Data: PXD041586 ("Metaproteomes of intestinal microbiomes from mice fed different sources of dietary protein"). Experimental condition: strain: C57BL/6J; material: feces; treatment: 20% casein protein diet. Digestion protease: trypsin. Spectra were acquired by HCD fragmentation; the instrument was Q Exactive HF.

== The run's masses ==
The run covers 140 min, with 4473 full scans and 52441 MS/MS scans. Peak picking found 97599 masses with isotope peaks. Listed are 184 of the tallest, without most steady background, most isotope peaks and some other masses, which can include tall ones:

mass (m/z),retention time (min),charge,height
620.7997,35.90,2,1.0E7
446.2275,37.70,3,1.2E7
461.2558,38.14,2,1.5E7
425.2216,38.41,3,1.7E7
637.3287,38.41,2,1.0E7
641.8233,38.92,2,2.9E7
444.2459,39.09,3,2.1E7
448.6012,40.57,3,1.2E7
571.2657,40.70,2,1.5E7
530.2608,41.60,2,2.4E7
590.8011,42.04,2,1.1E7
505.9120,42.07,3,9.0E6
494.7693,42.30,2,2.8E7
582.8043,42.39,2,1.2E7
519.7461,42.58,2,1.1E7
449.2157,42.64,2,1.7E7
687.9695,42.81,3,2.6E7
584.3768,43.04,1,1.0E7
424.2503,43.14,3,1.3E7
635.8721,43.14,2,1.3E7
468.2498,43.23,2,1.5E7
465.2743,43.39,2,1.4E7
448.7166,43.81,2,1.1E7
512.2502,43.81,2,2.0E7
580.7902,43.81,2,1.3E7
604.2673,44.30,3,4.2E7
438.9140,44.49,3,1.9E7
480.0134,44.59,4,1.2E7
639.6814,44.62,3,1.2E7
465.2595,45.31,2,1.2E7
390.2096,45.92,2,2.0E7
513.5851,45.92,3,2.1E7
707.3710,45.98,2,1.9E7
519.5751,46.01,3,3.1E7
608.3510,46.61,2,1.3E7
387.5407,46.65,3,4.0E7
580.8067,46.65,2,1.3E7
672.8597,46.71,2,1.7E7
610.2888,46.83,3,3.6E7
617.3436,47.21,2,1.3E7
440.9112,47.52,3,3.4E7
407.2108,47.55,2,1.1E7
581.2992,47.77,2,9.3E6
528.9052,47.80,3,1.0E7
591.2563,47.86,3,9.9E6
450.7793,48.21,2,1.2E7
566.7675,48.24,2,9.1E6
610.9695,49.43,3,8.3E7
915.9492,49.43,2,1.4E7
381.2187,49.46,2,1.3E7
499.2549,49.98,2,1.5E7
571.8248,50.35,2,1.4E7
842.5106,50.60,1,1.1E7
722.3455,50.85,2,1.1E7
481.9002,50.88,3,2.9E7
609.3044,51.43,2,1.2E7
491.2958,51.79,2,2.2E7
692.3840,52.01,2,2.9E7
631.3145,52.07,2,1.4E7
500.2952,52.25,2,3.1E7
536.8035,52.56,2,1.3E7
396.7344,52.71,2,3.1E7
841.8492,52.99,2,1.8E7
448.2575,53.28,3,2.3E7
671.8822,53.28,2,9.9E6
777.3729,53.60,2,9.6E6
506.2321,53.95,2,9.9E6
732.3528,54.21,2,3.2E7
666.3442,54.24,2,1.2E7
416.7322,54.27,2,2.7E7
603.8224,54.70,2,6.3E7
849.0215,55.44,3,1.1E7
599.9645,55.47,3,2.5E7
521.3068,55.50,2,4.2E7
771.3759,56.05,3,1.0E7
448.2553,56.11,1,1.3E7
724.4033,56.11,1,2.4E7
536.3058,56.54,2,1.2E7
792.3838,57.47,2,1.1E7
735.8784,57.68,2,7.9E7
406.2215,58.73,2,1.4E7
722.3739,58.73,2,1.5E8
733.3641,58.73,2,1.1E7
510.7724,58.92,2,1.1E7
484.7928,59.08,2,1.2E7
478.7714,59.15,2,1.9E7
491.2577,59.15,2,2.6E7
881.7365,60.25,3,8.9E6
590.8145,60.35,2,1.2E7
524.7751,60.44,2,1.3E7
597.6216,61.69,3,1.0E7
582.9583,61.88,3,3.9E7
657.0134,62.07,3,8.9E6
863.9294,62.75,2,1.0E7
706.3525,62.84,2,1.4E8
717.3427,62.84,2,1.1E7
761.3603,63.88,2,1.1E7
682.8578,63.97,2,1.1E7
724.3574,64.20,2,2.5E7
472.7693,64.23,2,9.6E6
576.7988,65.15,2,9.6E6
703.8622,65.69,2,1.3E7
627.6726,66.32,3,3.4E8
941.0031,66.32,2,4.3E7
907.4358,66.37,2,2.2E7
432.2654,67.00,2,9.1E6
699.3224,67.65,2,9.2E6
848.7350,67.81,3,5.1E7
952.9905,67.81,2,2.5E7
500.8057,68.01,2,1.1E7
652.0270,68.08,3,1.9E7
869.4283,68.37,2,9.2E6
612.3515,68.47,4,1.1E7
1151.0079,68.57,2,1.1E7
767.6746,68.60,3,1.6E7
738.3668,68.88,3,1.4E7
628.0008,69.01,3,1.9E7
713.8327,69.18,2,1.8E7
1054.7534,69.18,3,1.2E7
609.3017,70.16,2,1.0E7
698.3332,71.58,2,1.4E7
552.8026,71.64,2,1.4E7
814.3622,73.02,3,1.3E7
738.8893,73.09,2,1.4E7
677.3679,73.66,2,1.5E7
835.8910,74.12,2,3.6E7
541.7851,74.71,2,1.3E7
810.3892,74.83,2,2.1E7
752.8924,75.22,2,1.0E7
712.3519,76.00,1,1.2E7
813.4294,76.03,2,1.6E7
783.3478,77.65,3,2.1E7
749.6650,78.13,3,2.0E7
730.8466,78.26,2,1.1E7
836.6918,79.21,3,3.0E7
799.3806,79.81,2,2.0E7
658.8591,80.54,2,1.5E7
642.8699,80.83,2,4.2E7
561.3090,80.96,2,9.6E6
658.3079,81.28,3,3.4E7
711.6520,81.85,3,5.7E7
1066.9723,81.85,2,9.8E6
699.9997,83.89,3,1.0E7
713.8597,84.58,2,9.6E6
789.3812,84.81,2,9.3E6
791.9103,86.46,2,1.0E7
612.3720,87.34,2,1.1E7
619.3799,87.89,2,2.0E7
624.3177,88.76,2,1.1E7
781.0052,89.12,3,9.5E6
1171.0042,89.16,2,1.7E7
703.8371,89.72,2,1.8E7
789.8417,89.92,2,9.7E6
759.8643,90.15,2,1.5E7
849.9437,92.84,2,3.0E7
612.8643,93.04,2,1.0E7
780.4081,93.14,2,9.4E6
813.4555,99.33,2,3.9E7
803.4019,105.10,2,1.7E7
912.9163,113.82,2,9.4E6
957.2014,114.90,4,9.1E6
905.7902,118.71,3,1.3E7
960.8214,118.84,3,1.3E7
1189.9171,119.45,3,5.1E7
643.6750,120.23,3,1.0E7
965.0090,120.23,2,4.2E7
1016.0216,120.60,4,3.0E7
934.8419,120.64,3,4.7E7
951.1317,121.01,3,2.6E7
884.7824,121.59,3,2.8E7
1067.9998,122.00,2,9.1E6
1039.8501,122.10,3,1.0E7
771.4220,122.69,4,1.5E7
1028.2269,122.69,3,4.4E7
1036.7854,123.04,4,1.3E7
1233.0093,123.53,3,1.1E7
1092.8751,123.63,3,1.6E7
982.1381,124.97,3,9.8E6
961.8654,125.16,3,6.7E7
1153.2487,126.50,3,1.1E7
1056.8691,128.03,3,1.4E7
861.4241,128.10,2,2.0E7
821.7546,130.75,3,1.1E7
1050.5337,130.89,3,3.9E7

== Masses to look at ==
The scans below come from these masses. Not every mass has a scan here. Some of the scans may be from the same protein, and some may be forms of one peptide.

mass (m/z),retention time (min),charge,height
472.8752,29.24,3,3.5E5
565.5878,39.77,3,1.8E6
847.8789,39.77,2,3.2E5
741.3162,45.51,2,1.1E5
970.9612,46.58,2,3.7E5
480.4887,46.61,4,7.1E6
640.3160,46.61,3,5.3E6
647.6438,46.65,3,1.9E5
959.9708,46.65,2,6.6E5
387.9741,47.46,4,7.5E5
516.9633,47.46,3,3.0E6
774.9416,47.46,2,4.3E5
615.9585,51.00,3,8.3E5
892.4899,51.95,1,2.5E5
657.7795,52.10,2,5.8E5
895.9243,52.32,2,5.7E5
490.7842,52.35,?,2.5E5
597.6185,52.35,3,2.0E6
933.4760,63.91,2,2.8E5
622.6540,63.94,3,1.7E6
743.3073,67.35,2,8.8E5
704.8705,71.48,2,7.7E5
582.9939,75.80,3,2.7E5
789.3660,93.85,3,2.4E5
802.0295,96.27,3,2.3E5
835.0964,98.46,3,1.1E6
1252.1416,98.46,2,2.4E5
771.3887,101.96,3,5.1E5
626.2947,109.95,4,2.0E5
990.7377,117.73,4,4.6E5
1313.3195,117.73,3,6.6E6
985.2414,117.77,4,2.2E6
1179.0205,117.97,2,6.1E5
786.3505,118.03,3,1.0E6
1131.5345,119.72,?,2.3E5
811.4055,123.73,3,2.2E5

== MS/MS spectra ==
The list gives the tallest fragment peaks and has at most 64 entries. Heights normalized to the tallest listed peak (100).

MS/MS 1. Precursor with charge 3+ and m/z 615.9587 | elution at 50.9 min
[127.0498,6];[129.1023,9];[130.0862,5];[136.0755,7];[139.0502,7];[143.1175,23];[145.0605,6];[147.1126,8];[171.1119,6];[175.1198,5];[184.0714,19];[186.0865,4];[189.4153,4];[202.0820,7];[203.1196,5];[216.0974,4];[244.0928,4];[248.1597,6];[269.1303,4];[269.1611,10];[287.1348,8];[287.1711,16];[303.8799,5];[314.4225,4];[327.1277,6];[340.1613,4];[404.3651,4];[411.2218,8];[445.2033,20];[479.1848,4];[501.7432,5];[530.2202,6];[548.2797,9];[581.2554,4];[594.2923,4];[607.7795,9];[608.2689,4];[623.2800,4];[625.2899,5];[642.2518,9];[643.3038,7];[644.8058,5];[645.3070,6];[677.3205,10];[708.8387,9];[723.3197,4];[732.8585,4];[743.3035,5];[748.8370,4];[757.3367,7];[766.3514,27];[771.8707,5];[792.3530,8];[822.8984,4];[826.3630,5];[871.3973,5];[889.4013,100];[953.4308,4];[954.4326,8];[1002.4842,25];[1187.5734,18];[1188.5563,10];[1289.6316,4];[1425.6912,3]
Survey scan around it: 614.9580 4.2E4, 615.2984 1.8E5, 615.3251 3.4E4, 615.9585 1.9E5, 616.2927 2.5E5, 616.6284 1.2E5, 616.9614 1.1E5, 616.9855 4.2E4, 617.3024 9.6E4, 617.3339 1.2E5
Identified fragments: -
Sequence: unassigned

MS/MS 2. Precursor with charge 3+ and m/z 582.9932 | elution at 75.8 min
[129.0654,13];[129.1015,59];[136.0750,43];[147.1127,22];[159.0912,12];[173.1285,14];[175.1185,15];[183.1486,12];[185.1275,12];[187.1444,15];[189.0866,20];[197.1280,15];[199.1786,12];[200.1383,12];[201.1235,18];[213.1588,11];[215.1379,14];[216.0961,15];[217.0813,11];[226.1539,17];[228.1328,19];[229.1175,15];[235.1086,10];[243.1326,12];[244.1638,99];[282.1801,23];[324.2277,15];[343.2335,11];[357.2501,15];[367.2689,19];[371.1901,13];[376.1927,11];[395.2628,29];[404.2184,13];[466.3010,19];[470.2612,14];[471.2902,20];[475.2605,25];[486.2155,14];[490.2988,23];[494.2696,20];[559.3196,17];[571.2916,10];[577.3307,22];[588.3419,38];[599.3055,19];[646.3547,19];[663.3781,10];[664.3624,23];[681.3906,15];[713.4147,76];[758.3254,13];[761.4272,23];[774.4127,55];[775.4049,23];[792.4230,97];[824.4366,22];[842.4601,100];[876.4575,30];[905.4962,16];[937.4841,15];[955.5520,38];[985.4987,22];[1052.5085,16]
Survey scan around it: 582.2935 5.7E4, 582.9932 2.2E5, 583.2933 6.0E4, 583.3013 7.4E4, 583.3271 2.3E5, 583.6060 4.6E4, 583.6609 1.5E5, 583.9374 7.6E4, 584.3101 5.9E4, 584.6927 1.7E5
Identified fragments:
129.1015	y1-H2O
147.1127	y1
187.1444	internal TL-CO
197.1280	internal TL-H2O
200.1383	internal LN-CO
215.1379	internal TL
216.0961	internal SQ
226.1539	y2-H2O
228.1328	internal LN
235.1086	internal FS
243.1326	internal IE
244.1638	y2
343.2335	b3
357.2501	y3
371.1901	internal QIE
470.2612	internal ELNL
471.2902	y4
486.2155	internal EELN
490.2988	b4
559.3196	b5-H2O
577.3307	b5
646.3547	b6-H2O
664.3624	b6
713.4147	y6
774.4127	b7-H2O
775.4049	b7-NH3
792.4230	b7
824.4366	y7-H2O
842.4601	y7
905.4962	b8
955.5520	y8
Sequence: KTLFSSQIEELNLPK
Probability: 0.99

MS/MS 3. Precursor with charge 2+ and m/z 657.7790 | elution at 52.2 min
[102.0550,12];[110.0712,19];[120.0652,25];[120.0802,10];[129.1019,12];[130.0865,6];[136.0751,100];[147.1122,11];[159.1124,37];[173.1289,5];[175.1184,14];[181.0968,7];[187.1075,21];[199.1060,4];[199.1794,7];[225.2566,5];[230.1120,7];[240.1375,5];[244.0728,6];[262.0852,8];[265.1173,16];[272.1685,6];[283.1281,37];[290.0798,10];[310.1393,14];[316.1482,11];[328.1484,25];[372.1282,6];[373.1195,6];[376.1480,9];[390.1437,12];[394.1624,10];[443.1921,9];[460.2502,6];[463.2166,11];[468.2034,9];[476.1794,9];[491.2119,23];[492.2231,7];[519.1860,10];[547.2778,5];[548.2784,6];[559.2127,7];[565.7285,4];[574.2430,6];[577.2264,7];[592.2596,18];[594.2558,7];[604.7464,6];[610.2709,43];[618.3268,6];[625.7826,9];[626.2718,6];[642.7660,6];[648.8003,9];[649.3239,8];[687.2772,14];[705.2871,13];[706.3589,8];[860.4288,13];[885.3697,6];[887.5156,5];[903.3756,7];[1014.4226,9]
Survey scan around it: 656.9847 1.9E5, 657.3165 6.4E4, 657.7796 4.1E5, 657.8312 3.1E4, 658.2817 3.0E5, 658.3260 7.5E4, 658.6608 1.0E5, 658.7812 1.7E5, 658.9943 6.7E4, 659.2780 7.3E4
Identified fragments:
102.0550	y1-H2O
120.0652	y1
136.0751	imm. Y
159.1124	a2
181.0968	internal PT-H2O
187.1075	b2
199.1060	internal PT
230.1120	internal TQ
244.0728	internal C[+57.0215]T-H2O
262.0852	internal C[+57.0215]T
265.1173	y2-H2O
283.1281	y2
290.0798	internal EC[+57.0215]
310.1393	internal PTE-H2O
316.1482	b3
328.1484	internal PTE
390.1437	internal C[+57.0215]TQ
394.1624	y3-H2O
476.1794	b4
491.2119	internal PTEY
519.1860	internal EC[+57.0215]TQ
559.2127	b5-H2O
577.2264	b5
592.2596	y5-H2O
610.2709	y5
687.2772	b6-H2O
705.2871	b6
885.3697	b8-H2O
1014.4226	b9-H2O
Sequence: SVEC[+57.0215]TQPTEYT
Probability: 0.99

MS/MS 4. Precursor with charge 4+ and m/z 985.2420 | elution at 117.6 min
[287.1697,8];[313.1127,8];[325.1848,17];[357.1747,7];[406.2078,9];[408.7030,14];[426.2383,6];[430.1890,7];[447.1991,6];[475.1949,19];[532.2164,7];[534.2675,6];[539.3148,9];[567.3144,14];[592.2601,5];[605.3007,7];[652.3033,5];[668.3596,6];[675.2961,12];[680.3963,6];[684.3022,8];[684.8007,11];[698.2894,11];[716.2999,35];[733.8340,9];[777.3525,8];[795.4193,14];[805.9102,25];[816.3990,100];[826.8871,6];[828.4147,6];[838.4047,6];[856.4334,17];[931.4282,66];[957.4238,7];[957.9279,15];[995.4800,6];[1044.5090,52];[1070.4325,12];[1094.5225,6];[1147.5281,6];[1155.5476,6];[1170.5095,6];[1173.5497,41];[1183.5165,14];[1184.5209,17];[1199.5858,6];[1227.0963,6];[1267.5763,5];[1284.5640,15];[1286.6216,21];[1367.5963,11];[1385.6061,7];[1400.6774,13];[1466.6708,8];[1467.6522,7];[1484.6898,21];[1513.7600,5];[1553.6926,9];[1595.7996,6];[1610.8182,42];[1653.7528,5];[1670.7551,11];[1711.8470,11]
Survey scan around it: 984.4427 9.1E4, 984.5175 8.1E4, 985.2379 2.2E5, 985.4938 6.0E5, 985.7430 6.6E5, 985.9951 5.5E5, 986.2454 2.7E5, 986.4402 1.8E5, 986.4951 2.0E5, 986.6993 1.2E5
Identified fragments:
325.1848	internal PLN
357.1747	internal NLE
406.2078	y3
408.7030	y7++
430.1890	internal SVNE
447.1991	a5
475.1949	b5
532.2164	b6
534.2675	y4
567.3144	internal PLNLE
605.3007	y5
680.3963	internal PLNLEI
698.2894	b8-H2O
716.2999	b8
805.9102	y14++
816.3990	y7
856.4334	y15++
931.4282	y8
1044.5090	y9
1070.4325	b11
1155.5476	y10-H2O
1173.5497	y10
1183.5165	b12
1184.5209	b12 13C
1284.5640	b13
1367.5963	b14-H2O
1385.6061	b14
1400.6774	y12
1466.6708	b15-H2O
1484.6898	b15
1513.7600	y13
1553.6926	b16-H2O
1610.8182	y14
1711.8470	y15
Sequence: SGGIC[+57.0215]GPSPPC[+57.0215]ITTVSVNESLLTPLNLEIDPNAQC[+57.0215]VK
Probability: 0.99

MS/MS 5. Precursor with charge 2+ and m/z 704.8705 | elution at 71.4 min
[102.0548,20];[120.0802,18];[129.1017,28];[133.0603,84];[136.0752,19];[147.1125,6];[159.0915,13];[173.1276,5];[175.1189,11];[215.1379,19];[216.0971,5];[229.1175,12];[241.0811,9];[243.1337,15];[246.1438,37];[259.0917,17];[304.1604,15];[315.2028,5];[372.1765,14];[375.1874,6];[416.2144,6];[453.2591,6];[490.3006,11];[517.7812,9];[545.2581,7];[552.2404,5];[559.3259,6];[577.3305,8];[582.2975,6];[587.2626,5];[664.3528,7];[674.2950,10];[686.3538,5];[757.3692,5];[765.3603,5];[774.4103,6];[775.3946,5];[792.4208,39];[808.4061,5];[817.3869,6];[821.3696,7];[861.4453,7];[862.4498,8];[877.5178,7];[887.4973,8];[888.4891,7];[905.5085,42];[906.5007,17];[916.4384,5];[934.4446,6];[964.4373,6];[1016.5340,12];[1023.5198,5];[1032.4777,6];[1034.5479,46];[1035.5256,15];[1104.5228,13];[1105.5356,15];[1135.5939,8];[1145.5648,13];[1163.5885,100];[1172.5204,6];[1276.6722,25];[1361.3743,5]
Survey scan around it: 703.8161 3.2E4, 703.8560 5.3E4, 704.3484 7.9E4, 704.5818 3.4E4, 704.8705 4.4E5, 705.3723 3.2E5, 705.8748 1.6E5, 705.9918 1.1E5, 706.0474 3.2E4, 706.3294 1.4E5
Relative to scan 2, this peptide measures about 338.23 Da lighter. The peaks in common include that scan's b4, b5, b7 and b8. Moved by the same mass: scan 2's y4 to 133.0603 (y1 here), y6 to 375.1874 (y3 here).
Identified fragments:
102.0548	imm. E
120.0802	imm. F
133.0603	y1
215.1379	internal TL
216.0971	internal SQ
229.1175	y2-NH3
241.0811	internal EE-H2O
243.1337	internal IE
246.1438	y2
259.0917	internal EE
372.1765	internal IEE
375.1874	y3
416.2144	internal SSQI
453.2591	b8++
490.3006	b4
517.7812	b9++
559.3259	b5-H2O
577.3305	b5
582.2975	b10++
774.4103	b7-H2O
775.3946	b7-NH3
792.4208	b7
887.4973	b8-H2O
888.4891	b8-NH3
905.5085	b8
1016.5340	b9-H2O
1034.5479	b9
1135.5939	a10
1163.5885	b10
1276.6722	b11
Sequence: KTLFSSQIEELN
Probability: 0.99

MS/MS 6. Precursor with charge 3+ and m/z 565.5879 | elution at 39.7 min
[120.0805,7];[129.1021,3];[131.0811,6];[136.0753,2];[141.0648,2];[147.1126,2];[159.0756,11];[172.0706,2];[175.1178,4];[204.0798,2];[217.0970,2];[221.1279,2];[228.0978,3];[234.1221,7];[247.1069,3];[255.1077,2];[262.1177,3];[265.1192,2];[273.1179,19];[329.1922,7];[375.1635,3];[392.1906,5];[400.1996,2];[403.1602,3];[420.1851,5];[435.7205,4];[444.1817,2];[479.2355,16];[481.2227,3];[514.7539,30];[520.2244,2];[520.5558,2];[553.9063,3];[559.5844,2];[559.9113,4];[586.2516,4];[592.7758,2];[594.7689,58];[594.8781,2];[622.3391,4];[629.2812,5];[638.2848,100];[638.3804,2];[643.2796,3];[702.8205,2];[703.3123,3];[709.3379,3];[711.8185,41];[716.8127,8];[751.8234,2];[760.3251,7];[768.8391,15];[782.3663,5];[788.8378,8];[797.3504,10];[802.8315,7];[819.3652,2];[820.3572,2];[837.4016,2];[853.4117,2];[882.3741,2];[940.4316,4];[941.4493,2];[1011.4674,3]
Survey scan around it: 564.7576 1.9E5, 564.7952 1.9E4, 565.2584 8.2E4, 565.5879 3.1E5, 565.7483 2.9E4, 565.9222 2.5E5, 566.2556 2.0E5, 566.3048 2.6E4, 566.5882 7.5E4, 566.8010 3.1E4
Identified fragments:
120.0805	imm. F
131.0811	a2
141.0648	b2-H2O
159.0756	b2
172.0706	internal GN
175.1178	y1
234.1221	internal NF-CO
255.1077	b3-H2O
262.1177	internal NF
273.1179	b3
329.1922	y3
392.1906	a4
400.1996	y7++
403.1602	b4-NH3
420.1851	b4
435.7205	y8++
479.2355	y9++
514.7539	y10++
559.5844	precursor-H2O+++
559.9113	precursor-NH3+++
586.2516	y11-NH3++
594.7689	y11++
622.3391	y6-NH3
629.2812	y12-H2O++
638.2848	y12++
703.3123	y13-NH3++
711.8185	y13++
760.3251	y14-NH3++
768.8391	y14++
782.3663	y7-NH3
788.8378	y15-NH3++
797.3504	y15++
853.4117	y8-NH3
940.4316	y9-NH3
1011.4674	y10-NH3
Sequence: TGNFSC[+57.0215]ASAC[+57.0215]GPRPGR
Probability: 0.99

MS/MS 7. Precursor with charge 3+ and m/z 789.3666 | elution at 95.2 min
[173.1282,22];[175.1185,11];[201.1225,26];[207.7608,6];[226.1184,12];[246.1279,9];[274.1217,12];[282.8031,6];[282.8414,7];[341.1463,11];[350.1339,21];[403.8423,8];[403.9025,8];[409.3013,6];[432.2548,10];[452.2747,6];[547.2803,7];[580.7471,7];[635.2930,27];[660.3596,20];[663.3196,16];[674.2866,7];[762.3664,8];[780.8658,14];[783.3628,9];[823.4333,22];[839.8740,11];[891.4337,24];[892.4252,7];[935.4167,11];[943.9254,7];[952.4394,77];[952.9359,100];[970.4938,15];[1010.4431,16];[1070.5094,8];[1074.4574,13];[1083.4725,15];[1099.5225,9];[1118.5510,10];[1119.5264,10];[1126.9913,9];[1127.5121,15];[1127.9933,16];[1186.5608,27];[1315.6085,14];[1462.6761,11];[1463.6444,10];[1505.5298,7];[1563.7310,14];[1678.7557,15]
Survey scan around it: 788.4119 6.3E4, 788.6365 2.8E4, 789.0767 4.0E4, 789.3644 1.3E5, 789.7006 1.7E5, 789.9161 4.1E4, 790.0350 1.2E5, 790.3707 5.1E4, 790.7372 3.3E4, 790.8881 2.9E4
Identified fragments:
173.1282	a2
175.1185	y1
201.1225	b2
226.1184	internal PQ
341.1463	internal DPQ
350.1339	internal SFD
432.2548	y3
547.2803	y4
660.3596	y5
783.3628	precursor-H2O+++
823.4333	y6
839.8740	y13++
943.9254	y15-NH3++
952.4394	y15++
952.9359	y15++ 13C
970.4938	y7
1074.4574	y17-H2O++
1083.4725	y17++
1099.5225	y8
1126.9913	y18++
1186.5608	y9
1315.6085	y10
1462.6761	y11
1563.7310	y12
1678.7557	y13
Sequence: ISFDPQDTFESEFYLDEKR
Probability: 0.99

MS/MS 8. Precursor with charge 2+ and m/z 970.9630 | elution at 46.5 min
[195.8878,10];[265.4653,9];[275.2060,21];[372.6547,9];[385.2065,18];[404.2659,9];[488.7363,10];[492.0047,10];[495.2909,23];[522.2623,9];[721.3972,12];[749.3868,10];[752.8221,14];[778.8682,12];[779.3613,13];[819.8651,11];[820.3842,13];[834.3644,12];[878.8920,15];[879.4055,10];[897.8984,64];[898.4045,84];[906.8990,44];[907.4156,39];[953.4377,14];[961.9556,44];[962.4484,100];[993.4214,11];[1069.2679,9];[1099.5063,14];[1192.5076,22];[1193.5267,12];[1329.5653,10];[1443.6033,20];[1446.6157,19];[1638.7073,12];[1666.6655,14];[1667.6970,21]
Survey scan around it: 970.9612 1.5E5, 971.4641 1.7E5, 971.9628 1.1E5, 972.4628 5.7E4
Identified fragments:
275.2060	y2
385.2065	b4
495.2909	y4
721.3972	a7
749.3868	b7
778.8682	y13++
834.3644	y14-H2O++
878.8920	y15++
897.8984	b16++
898.4045	b16++ 13C
961.9556	precursor-H2O++
962.4484	precursor-NH3++
993.4214	y8
1099.5063	b10
1192.5076	y10
1329.5653	y11
1443.6033	y12
1446.6157	b13
1638.7073	a15
1666.6655	b15
1667.6970	y14-H2O
Sequence: LAAELNHAQESMEGYKK plus a sodium ion in place of a proton (+21.982 Da), site not determined
Probability: 0.90

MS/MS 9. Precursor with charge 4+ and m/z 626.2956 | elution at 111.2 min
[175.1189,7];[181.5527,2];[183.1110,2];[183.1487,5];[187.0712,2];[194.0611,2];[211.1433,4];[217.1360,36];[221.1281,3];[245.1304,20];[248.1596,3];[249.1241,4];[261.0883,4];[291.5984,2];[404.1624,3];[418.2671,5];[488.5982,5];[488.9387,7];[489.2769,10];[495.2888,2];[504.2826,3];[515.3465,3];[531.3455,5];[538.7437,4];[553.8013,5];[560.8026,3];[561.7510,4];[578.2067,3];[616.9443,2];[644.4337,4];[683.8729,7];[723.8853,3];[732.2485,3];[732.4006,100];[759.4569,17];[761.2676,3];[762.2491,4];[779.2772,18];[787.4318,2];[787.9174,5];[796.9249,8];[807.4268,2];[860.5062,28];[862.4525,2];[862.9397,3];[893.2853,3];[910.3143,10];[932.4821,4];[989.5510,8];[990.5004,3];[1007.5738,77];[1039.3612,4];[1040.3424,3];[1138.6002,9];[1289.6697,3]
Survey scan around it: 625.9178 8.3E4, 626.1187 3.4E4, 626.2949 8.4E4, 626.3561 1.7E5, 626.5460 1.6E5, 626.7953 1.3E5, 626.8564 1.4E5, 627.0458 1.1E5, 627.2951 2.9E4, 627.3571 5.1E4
Identified fragments:
175.1189	y1
183.1487	internal PL-CO
187.0712	internal EG
211.1433	internal PL
261.0883	internal ME
488.5982	y12+++
489.2769	y8++
515.3465	y4
553.8013	y9++
578.2067	b4
683.8729	y11++
723.8853	y12-NH3++
732.4006	y12++
761.2676	b6-H2O
762.2491	b6-NH3
779.2772	b6
787.9174	y13-H2O++
796.9249	y13++
862.4525	y14++
893.2853	b7-NH3
910.3143	b7
1039.3612	b8
Sequence: KC[+57.0215]C[+57.0215]ESNMEPLFEGYIEALRR
Probability: 0.90

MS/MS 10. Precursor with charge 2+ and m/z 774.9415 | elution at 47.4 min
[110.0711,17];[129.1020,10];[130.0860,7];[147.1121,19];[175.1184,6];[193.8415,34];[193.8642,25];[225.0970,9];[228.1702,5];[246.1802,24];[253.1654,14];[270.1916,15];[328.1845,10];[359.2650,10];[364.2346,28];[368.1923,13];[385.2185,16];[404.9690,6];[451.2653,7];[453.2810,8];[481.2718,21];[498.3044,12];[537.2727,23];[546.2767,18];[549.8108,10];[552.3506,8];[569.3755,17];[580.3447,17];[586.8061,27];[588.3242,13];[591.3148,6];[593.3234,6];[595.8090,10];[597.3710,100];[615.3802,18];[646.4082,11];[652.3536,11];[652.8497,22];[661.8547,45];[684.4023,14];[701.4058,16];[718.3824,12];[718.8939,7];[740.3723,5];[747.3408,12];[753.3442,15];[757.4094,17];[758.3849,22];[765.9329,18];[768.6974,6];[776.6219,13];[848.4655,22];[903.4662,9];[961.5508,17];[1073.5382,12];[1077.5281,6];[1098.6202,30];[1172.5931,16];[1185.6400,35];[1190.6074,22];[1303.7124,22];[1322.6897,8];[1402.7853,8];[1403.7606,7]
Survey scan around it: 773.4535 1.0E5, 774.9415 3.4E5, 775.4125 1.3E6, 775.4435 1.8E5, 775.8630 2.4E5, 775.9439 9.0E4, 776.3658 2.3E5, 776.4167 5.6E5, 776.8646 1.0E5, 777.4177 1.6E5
Identified fragments:
110.0711	imm. H
129.1020	y1-H2O
130.0860	y1-NH3
147.1121	y1
225.0970	internal HS
228.1702	y2-H2O
246.1802	y2
359.2650	y3
364.2346	b3
451.2653	b4
537.2727	b10-H2O++
546.2767	b10++
549.8108	y10++
586.8061	b11-H2O++
588.3242	b5
593.3234	y11++
595.8090	b11++
646.4082	y6
652.3536	b12++
652.8497	y12-H2O++
661.8547	y12++
701.4058	b6
765.9329	precursor-H2O++
848.4655	y8
903.4662	b8
961.5508	y9
1073.5382	b10-H2O
1098.6202	y10
1172.5931	b11-H2O
1185.6400	y11
1190.6074	b11
1303.7124	b12
1322.6897	y12
1402.7853	b13
Sequence: ILHSHISDTSVIVK
Probability: 0.99

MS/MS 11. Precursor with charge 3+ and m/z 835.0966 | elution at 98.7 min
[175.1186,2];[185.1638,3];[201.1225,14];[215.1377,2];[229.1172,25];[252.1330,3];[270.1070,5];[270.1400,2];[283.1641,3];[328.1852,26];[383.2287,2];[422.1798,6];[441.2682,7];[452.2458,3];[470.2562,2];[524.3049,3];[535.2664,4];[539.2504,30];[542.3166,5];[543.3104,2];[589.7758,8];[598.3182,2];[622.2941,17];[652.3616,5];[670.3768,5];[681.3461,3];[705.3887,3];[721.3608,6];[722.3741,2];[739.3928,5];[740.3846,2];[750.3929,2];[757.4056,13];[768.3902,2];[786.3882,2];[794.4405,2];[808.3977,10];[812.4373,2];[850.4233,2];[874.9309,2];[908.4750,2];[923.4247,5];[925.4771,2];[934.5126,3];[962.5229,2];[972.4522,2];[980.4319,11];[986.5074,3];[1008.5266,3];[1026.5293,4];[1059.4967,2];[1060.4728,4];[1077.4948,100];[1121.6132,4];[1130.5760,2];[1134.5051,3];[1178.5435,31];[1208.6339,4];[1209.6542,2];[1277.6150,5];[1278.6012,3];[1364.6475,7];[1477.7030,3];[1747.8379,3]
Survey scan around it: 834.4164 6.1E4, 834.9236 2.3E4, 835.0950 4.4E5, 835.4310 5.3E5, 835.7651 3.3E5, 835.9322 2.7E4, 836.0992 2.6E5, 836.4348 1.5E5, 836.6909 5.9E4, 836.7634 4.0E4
Identified fragments:
175.1186	y1
201.1225	a2
215.1377	internal LT
229.1172	b2
270.1070	internal PGD
328.1852	b3
383.2287	internal PATL
422.1798	y3
441.2682	b4
470.2562	internal PATLS
524.3049	b5-H2O
535.2664	y4
539.2504	y10++
542.3166	b5
589.7758	y11++
622.2941	y5
652.3616	b6-H2O
670.3768	b6
721.3608	y6
739.3928	b7-H2O
740.3846	b7-NH3
757.4056	b7
808.3977	y7
908.4750	b9-NH3
923.4247	y8
980.4319	y9
1008.5266	b10-H2O
1026.5293	b10
1059.4967	y10-H2O
1060.4728	y10-NH3
1077.4948	y10
1121.6132	b11-H2O
1178.5435	y11
1208.6339	b12-H2O
1277.6150	y12
1364.6475	y13
Sequence: DIVLTQSPATLSVTPGDSVSLSC[+57.0215]R
Probability: 0.99

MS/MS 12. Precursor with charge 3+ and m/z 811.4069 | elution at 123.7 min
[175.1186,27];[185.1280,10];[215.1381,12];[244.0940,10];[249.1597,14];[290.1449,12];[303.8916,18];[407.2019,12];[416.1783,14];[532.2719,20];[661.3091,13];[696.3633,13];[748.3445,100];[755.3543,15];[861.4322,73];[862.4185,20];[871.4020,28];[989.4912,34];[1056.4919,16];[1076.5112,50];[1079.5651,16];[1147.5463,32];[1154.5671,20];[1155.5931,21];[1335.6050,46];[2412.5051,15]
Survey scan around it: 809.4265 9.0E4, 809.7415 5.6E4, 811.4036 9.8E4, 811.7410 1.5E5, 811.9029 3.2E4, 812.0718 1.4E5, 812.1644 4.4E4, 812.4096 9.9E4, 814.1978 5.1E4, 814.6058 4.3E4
Identified fragments:
175.1186	y1
244.0940	internal QD
290.1449	y2
416.1783	b4
532.2719	y4
661.3091	y5
748.3445	y6
861.4322	y7
871.4020	b8
989.4912	y8
1076.5112	y9
1079.5651	b10-H2O
1147.5463	y10
1335.6050	y12
Sequence: TAQDVDQLLLGMASQISELEDR
Probability: 0.99

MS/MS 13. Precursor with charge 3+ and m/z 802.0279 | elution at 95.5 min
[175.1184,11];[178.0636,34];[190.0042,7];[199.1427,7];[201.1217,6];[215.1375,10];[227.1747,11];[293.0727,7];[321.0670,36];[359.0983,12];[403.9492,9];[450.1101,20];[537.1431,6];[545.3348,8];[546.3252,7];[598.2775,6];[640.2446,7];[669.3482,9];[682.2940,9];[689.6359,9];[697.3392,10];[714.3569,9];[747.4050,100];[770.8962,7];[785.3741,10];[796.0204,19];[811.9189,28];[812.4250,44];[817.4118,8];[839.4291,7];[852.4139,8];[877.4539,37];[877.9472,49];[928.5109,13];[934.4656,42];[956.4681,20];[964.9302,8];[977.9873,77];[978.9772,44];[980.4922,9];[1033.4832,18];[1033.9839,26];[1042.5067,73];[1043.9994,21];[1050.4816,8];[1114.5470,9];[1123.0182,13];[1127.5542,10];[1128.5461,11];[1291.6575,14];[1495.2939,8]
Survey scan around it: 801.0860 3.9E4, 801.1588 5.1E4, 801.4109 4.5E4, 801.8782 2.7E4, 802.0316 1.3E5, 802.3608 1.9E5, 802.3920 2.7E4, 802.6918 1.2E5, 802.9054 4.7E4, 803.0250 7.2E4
Identified fragments:
175.1184	y1
215.1375	internal TL
293.0727	a2
321.0670	b2
450.1101	b3
537.1431	b4
747.4050	y12++
796.0204	precursor-H2O+++
811.9189	y13++
812.4250	y13++ 13C
877.4539	y14++
934.4656	y15++
977.9873	y16++
1033.9839	y17-NH3++
1042.5067	y17++
Sequence: C[+57.0215]C[+57.0215]ESNMEPLFEGYIETLRR
Probability: 0.90

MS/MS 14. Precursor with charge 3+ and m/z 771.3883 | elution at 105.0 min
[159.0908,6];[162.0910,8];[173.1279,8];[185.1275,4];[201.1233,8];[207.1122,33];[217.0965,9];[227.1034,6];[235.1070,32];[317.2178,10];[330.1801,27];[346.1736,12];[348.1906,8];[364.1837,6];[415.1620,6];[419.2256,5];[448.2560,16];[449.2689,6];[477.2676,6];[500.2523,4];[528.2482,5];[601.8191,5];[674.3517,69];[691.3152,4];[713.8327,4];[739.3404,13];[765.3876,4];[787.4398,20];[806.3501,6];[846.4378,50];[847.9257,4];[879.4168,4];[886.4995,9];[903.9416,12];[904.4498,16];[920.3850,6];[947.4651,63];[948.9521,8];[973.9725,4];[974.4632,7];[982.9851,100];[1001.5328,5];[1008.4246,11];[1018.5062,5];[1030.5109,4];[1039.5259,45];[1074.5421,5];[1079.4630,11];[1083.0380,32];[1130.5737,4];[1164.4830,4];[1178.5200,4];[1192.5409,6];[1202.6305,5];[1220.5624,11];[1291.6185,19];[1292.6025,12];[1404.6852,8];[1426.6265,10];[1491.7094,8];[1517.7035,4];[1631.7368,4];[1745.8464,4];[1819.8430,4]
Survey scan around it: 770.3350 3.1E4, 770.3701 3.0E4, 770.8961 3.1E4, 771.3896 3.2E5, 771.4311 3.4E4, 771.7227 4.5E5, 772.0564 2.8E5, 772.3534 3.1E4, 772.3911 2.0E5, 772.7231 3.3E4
Identified fragments:
173.1279	internal SI-CO
185.1275	internal IA
201.1233	internal SI
207.1122	a2
217.0965	b2-H2O
227.1034	internal PE
235.1070	b2
317.2178	y3
330.1801	b3-H2O
348.1906	b3
415.1620	internal PEMG
419.2256	b4
448.2560	y4
528.2482	internal PEMGI
674.3517	y6
713.8327	b12++
765.3876	precursor-H2O+++
787.4398	y7
846.4378	y14++
886.4995	y8
903.9416	y15++
904.4498	y15++ 13C
947.4651	y16++
973.9725	y17-H2O++
974.4632	y17-NH3++
982.9851	y17++
1001.5328	y9
1030.5109	y18-H2O++
1039.5259	y18++
1074.5421	y19-NH3++
1083.0380	y19++
1130.5737	y10
1426.6265	b12
Sequence: FSIASDYRLEEDVLPEMGIK
Probability: 0.99

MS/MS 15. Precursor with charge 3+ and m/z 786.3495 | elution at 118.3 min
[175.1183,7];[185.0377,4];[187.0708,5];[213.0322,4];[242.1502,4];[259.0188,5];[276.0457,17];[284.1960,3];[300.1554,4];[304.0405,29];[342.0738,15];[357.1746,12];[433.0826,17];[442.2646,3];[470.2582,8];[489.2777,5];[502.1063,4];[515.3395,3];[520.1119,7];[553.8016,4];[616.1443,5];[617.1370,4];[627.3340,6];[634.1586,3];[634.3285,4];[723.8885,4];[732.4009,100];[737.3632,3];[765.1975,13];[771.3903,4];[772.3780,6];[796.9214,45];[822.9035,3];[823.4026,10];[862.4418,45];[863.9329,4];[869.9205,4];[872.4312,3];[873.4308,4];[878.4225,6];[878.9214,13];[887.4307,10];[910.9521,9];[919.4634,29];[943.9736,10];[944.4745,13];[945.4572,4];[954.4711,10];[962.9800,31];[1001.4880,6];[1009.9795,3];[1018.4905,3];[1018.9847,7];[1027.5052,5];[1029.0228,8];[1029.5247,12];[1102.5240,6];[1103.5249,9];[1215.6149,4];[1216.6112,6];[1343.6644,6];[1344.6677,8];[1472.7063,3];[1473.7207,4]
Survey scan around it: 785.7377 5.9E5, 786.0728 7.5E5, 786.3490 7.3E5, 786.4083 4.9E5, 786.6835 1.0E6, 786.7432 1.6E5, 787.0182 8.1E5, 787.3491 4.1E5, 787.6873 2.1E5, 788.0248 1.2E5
Against scan 9, the neutral mass is about 145.13 Da lighter. Shared peaks include scan 9's y1, y4, y8++, y9++, y12++, y13++ and y14++. Shifted by that mass: that scan's b4 to 433.0826 (b3 here), b6 to 634.1586 (b5 here), b7 to 765.1975 (b6 here).
Identified fragments:
175.1183	y1
187.0708	internal EG
276.0457	a2
304.0405	b2
433.0826	b3
489.2777	y8++
502.1063	b4-H2O
515.3395	y4
520.1119	b4
553.8016	y9++
616.1443	b5-H2O
617.1370	b5-NH3
627.3340	y10++
634.1586	b5
723.8885	y12-NH3++
732.4009	y12++
765.1975	b6
796.9214	y13++
862.4418	y14++
910.9521	y15-NH3++
919.4634	y15++
954.4711	y16-NH3++
962.9800	y16++
1018.4905	y17-H2O++
1018.9847	y17-NH3++
1027.5052	y17++
Sequence: C[+39.9949]C[+57.0215]ESNMEPLFEGYIEALRR
Probability: 0.90

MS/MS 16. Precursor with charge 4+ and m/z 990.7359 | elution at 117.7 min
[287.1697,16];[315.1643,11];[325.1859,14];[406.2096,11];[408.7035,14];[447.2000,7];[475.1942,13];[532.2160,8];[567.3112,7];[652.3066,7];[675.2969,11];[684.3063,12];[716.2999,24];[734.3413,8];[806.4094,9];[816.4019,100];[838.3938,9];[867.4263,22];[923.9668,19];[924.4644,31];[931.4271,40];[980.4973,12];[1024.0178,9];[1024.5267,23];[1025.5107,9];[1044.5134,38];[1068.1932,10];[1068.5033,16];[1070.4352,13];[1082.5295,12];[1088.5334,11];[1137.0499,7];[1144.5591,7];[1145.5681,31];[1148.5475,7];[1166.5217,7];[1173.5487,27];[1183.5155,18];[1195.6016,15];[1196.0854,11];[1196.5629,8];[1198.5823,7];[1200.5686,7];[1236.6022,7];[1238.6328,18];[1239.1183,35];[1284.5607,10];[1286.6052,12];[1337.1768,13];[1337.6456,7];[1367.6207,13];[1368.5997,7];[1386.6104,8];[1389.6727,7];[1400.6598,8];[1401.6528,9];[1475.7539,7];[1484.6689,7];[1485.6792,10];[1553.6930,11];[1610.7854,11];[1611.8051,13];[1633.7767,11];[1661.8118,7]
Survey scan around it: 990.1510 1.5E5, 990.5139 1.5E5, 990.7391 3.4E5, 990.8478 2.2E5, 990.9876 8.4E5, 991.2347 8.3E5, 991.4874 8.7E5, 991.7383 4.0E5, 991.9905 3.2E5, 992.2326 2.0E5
Identified fragments: -
Sequence: no peptide assigned

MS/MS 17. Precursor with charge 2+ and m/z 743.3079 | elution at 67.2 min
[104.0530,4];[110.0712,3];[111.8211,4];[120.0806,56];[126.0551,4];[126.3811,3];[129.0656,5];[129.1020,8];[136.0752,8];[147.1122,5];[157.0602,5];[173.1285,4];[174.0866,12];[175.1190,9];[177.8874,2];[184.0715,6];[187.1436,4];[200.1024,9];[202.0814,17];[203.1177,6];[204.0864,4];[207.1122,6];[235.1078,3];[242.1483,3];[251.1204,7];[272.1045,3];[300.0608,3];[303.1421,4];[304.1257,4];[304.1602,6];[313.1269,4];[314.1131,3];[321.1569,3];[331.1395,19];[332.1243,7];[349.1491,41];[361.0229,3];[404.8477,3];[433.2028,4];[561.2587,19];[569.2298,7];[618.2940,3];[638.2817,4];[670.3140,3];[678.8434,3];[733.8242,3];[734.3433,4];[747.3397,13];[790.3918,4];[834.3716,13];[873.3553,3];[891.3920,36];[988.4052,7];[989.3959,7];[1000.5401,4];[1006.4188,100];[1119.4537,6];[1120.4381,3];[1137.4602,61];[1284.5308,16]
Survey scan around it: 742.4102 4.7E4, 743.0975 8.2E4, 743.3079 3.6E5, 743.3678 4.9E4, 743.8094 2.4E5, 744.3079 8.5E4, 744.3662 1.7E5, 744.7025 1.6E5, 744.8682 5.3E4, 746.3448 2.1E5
Identified fragments: -
Sequence: no peptide assigned

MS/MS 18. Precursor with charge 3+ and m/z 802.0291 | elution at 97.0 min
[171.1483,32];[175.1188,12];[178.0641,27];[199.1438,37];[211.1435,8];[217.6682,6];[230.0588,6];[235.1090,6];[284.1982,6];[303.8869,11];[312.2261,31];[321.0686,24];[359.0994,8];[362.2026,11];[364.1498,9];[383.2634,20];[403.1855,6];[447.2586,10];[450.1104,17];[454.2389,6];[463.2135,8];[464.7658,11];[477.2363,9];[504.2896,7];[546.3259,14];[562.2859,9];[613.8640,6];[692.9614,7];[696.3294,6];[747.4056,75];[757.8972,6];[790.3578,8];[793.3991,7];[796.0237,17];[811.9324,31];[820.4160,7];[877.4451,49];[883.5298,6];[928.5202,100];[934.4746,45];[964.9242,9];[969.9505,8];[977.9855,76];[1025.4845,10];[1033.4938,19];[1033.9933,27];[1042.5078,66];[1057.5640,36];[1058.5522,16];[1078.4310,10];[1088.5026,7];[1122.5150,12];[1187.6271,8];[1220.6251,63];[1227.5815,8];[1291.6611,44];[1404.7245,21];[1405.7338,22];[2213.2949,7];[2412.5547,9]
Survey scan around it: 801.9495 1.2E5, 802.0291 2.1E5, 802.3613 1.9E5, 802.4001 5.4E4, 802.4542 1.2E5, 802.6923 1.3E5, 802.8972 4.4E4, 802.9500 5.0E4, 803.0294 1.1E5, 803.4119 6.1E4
Same precursor as scan 13, but 2 min later. The peaks in common include scan 13's b3, y1, y12++, y13++, y14++, y15++, y16++ and y17++.
Identified fragments:
175.1188	y1
321.0686	b2
450.1104	b3
504.2896	y8++
747.4056	y12++
796.0237	precursor-H2O+++
811.9324	y13++
877.4451	y14++
934.4746	y15++
977.9855	y16++
1033.4938	y17-H2O++
1033.9933	y17-NH3++
1042.5078	y17++
1122.5150	y18++
Sequence: C[+57.0215]C[+57.0215]ESNMEPLFEGYIETLRR
Probability: 0.99

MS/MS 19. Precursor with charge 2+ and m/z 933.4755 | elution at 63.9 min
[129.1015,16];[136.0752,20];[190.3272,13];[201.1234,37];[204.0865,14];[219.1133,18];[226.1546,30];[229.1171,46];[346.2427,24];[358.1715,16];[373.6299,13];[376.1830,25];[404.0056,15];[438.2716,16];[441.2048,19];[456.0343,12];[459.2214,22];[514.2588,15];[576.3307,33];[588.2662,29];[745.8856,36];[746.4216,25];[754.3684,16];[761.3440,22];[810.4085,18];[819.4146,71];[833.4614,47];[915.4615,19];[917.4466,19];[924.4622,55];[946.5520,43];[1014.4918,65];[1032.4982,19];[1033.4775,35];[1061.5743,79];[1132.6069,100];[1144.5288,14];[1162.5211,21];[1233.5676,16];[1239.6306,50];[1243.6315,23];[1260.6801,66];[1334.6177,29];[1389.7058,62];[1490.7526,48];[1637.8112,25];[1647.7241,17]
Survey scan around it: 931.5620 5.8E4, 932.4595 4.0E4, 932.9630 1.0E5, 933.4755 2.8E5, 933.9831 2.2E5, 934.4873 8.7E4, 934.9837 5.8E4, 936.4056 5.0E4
Identified fragments:
129.1015	y1-H2O
201.1234	a2
229.1171	b2
346.2427	y3
358.1715	b3-H2O
376.1830	b3
459.2214	b4-H2O
576.3307	y5
588.2662	b5-H2O
745.8856	y14++
746.4216	y7
810.4085	y15-H2O++
819.4146	y15++
833.4614	y8
924.4622	precursor-H2O++
946.5520	y9
1033.4775	b9
1061.5743	y10
1132.6069	y11
1243.6315	y12-NH3
1260.6801	y12
1389.7058	y13
1490.7526	y14
1637.8112	y15
Sequence: EVFTEQADLSGITEAKK
Probability: 0.99

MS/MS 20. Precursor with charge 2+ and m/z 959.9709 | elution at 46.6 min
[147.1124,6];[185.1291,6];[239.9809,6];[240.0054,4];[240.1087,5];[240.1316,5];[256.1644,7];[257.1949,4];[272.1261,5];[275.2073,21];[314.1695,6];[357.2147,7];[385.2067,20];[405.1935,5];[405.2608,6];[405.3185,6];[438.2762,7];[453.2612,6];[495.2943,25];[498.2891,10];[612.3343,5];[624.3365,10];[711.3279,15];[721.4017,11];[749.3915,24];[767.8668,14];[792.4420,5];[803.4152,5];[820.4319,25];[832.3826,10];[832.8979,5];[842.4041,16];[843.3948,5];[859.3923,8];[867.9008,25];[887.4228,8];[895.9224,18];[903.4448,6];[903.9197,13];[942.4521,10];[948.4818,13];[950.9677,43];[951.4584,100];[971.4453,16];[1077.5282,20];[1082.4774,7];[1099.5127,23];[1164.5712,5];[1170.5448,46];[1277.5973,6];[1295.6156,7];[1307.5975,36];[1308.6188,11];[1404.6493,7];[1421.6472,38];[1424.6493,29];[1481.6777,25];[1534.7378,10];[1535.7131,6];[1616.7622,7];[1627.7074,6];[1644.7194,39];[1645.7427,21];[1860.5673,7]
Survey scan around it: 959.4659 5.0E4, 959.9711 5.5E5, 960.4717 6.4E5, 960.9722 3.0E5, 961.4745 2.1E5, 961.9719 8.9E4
Against scan 8, this peptide measures about 21.98 Da lighter. Shared peaks include scan 8's b4, b7, y2 and y4. Shifted by that mass: scan 8's b10 to 1077.5282, b13 to 1424.6493, y8 to 971.4453, y10 to 1170.5448, y11 to 1307.5975.
Identified fragments:
147.1124	y1
185.1291	b2
256.1644	b3
257.1949	y2-H2O
272.1261	internal AAE
275.2073	y2
314.1695	internal AEL
357.2147	a4
385.2067	b4
438.2762	y3
495.2943	y4
498.2891	b5
612.3343	b6
624.3365	y5
711.3279	y12++
721.4017	a7
749.3915	b7
767.8668	y13++
803.4152	b8-NH3
820.4319	b8
832.3826	y14++
842.4041	y7
859.3923	y15-NH3++
867.9008	y15++
903.4448	y16++
948.4818	b9
950.9677	precursor-H2O++
951.4584	precursor-NH3++
971.4453	y8
1077.5282	b10
1082.4774	y9-NH3
1099.5127	y9
1164.5712	b11
1170.5448	y10
1277.5973	b12-H2O
1295.6156	b12
1307.5975	y11
1404.6493	y12-NH3
1421.6472	y12
1424.6493	b13
1481.6777	b14
1534.7378	y13
1627.7074	b15-NH3
1644.7194	b15
1645.7427	y14-H2O
Sequence: LAAELNHAQESMEGYKK
Probability: 0.99

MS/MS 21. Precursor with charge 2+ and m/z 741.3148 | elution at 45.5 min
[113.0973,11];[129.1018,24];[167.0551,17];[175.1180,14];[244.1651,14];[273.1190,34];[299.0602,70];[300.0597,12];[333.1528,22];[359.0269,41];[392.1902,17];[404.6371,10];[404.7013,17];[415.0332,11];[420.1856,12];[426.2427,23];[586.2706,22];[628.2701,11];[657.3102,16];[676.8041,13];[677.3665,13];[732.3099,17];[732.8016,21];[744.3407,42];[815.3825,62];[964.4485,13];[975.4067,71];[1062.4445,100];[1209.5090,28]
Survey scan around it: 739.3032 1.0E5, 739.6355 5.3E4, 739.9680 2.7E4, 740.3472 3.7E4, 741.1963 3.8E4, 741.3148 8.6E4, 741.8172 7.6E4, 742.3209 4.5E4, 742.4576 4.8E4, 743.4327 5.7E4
Identified fragments:
273.1190	b3
392.1902	a4
420.1856	b4
426.2427	y4
586.2706	y5
657.3102	y6
732.3099	precursor-H2O++
732.8016	precursor-NH3++
744.3407	y7
815.3825	y8
975.4067	y9
1062.4445	y10
1209.5090	y11
Sequence: TGNFSC[+57.0215]ASAC[+57.0215]GPRP
Probability: 0.99

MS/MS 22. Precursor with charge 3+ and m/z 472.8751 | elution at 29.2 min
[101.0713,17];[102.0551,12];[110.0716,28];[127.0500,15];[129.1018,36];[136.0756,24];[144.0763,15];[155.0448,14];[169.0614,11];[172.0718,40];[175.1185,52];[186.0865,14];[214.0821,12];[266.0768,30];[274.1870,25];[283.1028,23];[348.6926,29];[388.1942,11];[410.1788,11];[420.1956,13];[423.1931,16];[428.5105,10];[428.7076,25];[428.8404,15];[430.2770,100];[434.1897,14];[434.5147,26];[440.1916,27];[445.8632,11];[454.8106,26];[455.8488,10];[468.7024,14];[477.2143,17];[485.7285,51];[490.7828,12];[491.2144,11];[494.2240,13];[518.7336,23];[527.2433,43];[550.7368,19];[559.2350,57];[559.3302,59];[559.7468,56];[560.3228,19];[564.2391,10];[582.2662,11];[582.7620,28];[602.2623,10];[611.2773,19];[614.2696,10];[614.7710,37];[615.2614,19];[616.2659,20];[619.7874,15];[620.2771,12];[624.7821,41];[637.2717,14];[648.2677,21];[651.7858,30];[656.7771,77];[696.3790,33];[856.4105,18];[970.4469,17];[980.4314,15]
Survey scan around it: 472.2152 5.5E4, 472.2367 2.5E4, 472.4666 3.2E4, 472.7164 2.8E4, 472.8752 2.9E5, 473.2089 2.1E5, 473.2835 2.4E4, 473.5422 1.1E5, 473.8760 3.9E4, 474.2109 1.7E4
Identified fragments:
101.0713	imm. Q
102.0551	imm. E
110.0716	imm. H
144.0763	a2
155.0448	b2-NH3
172.0718	b2
175.1185	y1
186.0865	internal GQ
274.1870	y2
283.1028	b3-NH3
348.6926	y6++
420.1956	y7-NH3++
428.7076	y7++
430.2770	y4
477.2143	y8-NH3++
485.7285	y8++
550.7368	y9-NH3++
614.2696	y10-H2O++
619.7874	y11-CH4SO++
651.7858	y11++
696.3790	y6
856.4105	y7
970.4469	y8
Sequence: NGQM[+15.9949]NC[+57.0215]HEGVVR
Probability: 0.99

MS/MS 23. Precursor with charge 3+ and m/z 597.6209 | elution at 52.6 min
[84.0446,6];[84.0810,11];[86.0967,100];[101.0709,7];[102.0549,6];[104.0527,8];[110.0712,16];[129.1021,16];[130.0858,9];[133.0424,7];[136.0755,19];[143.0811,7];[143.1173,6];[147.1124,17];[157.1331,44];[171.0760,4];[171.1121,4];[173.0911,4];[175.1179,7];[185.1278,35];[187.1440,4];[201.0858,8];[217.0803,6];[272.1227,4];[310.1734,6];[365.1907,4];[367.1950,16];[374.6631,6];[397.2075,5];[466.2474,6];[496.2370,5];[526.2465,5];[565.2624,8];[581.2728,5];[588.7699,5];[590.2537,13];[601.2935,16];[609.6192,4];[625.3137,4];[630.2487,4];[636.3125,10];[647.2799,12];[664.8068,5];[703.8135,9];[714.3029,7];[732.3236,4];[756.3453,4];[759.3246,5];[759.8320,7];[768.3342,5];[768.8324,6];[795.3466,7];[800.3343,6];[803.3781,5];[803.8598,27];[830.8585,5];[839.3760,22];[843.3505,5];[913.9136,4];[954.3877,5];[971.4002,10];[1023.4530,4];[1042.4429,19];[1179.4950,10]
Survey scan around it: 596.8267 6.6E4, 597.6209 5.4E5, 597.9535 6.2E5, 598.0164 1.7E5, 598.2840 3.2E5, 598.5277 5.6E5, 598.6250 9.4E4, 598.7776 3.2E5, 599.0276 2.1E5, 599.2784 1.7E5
Against scan 20, this peptide measures about 128.09 Da lighter. Recurring here: scan 20's b2 and y1. Moved by the same mass, divided by the ion's charge: that scan's y7 to 714.3029 (y6 here), y8 to 843.3505 (y7 here), y10 to 1042.4429 (y9 here), y11 to 1179.4950 (y10 here), y12++ to 647.2799 (y11++ here).
Identified fragments:
84.0446	imm. E-H2O
84.0810	imm. K-NH3
86.0967	imm. L/I
101.0709	imm. Q
102.0549	imm. E
104.0527	imm. M
110.0712	imm. H
129.1021	y1-H2O
130.0858	y1-NH3
136.0755	imm. Y
143.0811	internal AA
147.1124	y1
157.1331	a2
173.0911	internal AE-CO
185.1278	b2
201.0858	internal AE
217.0803	internal ES
272.1227	internal AAE
310.1734	y2
365.1907	internal LNH
367.1950	y3
496.2370	y4
590.2537	y10++
647.2799	y11++
703.8135	y12++
714.3029	y6
732.3236	b14-H2O++
759.3246	y13-H2O++
759.8320	y13-NH3++
768.3342	y13++
768.8324	y13++ 13C
795.3466	y14-NH3++
803.8598	y14++
830.8585	y15-NH3++
839.3760	y15++
843.3505	y7
954.3877	y8-NH3
971.4002	y8
1042.4429	y9
1179.4950	y10
Sequence: LAAELNHAQESMEGYK
Probability: 0.99

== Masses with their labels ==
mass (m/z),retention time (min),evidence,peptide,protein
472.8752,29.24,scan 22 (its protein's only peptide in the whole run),NGQM[+15.9949]NC[+57.0215]HEGVVR,RNASE4 (rests on one peptide)
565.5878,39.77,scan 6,TGNFSC[+57.0215]ASAC[+57.0215]GPRPGR,"a variant or close relative of Krt86, a contaminant"
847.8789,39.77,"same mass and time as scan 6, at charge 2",TGNFSC[+57.0215]ASAC[+57.0215]GPRPGR,"a variant or close relative of Krt86, a contaminant"
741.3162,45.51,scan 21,TGNFSC[+57.0215]ASAC[+57.0215]GPRP,"a variant or close relative of Krt86, a contaminant"
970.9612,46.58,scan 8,LAAELNHAQESMEGYKK with a sodium ion in place of a proton (+21.982 Da) (unlocalised),"Krt86 (or a close relative), a contaminant"
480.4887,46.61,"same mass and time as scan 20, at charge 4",LAAELNHAQESMEGYKK,"Krt86 (or a close relative), a contaminant"
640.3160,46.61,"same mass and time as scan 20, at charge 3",LAAELNHAQESMEGYKK,"Krt86 (or a close relative), a contaminant"
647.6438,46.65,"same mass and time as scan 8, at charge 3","LAAELNHAQESMEGYKK, carrying a sodium ion in place of a proton (+21.982 Da) at an undetermined site","Krt86 (or a close relative), a contaminant"
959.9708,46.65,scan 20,LAAELNHAQESMEGYKK,"Krt86 (or a close relative), a contaminant"
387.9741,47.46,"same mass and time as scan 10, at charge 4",ILHSHISDTSVIVK,"a variant or close relative of Krt86, a contaminant"
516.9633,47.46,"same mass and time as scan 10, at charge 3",ILHSHISDTSVIVK,"a variant or close relative of Krt86, a contaminant"
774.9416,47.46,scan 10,ILHSHISDTSVIVK,"a variant or close relative of Krt86, a contaminant"
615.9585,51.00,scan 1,unassigned,-
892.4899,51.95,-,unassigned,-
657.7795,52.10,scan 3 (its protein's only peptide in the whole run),SVEC[+57.0215]TQPTEYT,Lypd8 (rests on one peptide)
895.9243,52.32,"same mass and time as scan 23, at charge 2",LAAELNHAQESMEGYK,"Krt86 (or a close relative), a contaminant"
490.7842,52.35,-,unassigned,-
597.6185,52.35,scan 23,LAAELNHAQESMEGYK,"Krt86 (or a close relative), a contaminant"
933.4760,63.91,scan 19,EVFTEQADLSGITEAKK,Serpina3k
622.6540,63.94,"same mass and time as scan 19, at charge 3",EVFTEQADLSGITEAKK,Serpina3k
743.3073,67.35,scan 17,unassigned,-
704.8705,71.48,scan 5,KTLFSSQIEELN,Serpina3k
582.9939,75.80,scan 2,KTLFSSQIEELNLPK,Serpina3k
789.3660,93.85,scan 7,ISFDPQDTFESEFYLDEKR,Serpina3k (or a close relative)
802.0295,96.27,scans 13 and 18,C[+57.0215]C[+57.0215]ESNMEPLFEGYIETLRR,"a variant or close relative of Krt86, a contaminant"
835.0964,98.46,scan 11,DIVLTQSPATLSVTPGDSVSLSC[+57.0215]R,Igkv5-43
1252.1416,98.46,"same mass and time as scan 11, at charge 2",DIVLTQSPATLSVTPGDSVSLSC[+57.0215]R,Igkv5-43
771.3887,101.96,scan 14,FSIASDYRLEEDVLPEMGIK,Serpina3k
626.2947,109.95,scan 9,KC[+57.0215]C[+57.0215]ESNMEPLFEGYIEALRR,"Krt86 (or a close relative), a contaminant"
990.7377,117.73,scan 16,unassigned,-
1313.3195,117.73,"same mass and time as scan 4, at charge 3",SGGIC[+57.0215]GPSPPC[+57.0215]ITTVSVNESLLTPLNLEIDPNAQC[+57.0215]VK,"Krt86 (or a close relative), a contaminant"
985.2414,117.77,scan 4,SGGIC[+57.0215]GPSPPC[+57.0215]ITTVSVNESLLTPLNLEIDPNAQC[+57.0215]VK,"Krt86 (or a close relative), a contaminant"
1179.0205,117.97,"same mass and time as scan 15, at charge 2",C[+39.9949]C[+57.0215]ESNMEPLFEGYIEALRR,"Krt86 (or a close relative), a contaminant"
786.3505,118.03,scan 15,C[+39.9949]C[+57.0215]ESNMEPLFEGYIEALRR,"Krt86 (or a close relative), a contaminant"
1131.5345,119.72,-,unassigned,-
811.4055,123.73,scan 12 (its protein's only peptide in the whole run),TAQDVDQLLLGMASQISELEDR,Duox2 (rests on one peptide)

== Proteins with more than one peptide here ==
- Scans 2, 5, 7, 14 and 19: 5 peptides of Serine (or cysteine) peptidase inhibitor, clade A, member 3K (Serpina3k, A0A0R4J0I1, Mus musculus). These scans cover residues 218-236 and 300-351 of its 418 residues. 1 of the peptides could also come from a close relative.
- Scans 4, 6, 8, 9, 10, 13, 15, 18, 20, 21 and 23: 9 peptides of Keratin, type II cuticular Hb6 (Krt86, P97861, Mus musculus), a common contaminant or of its close relatives.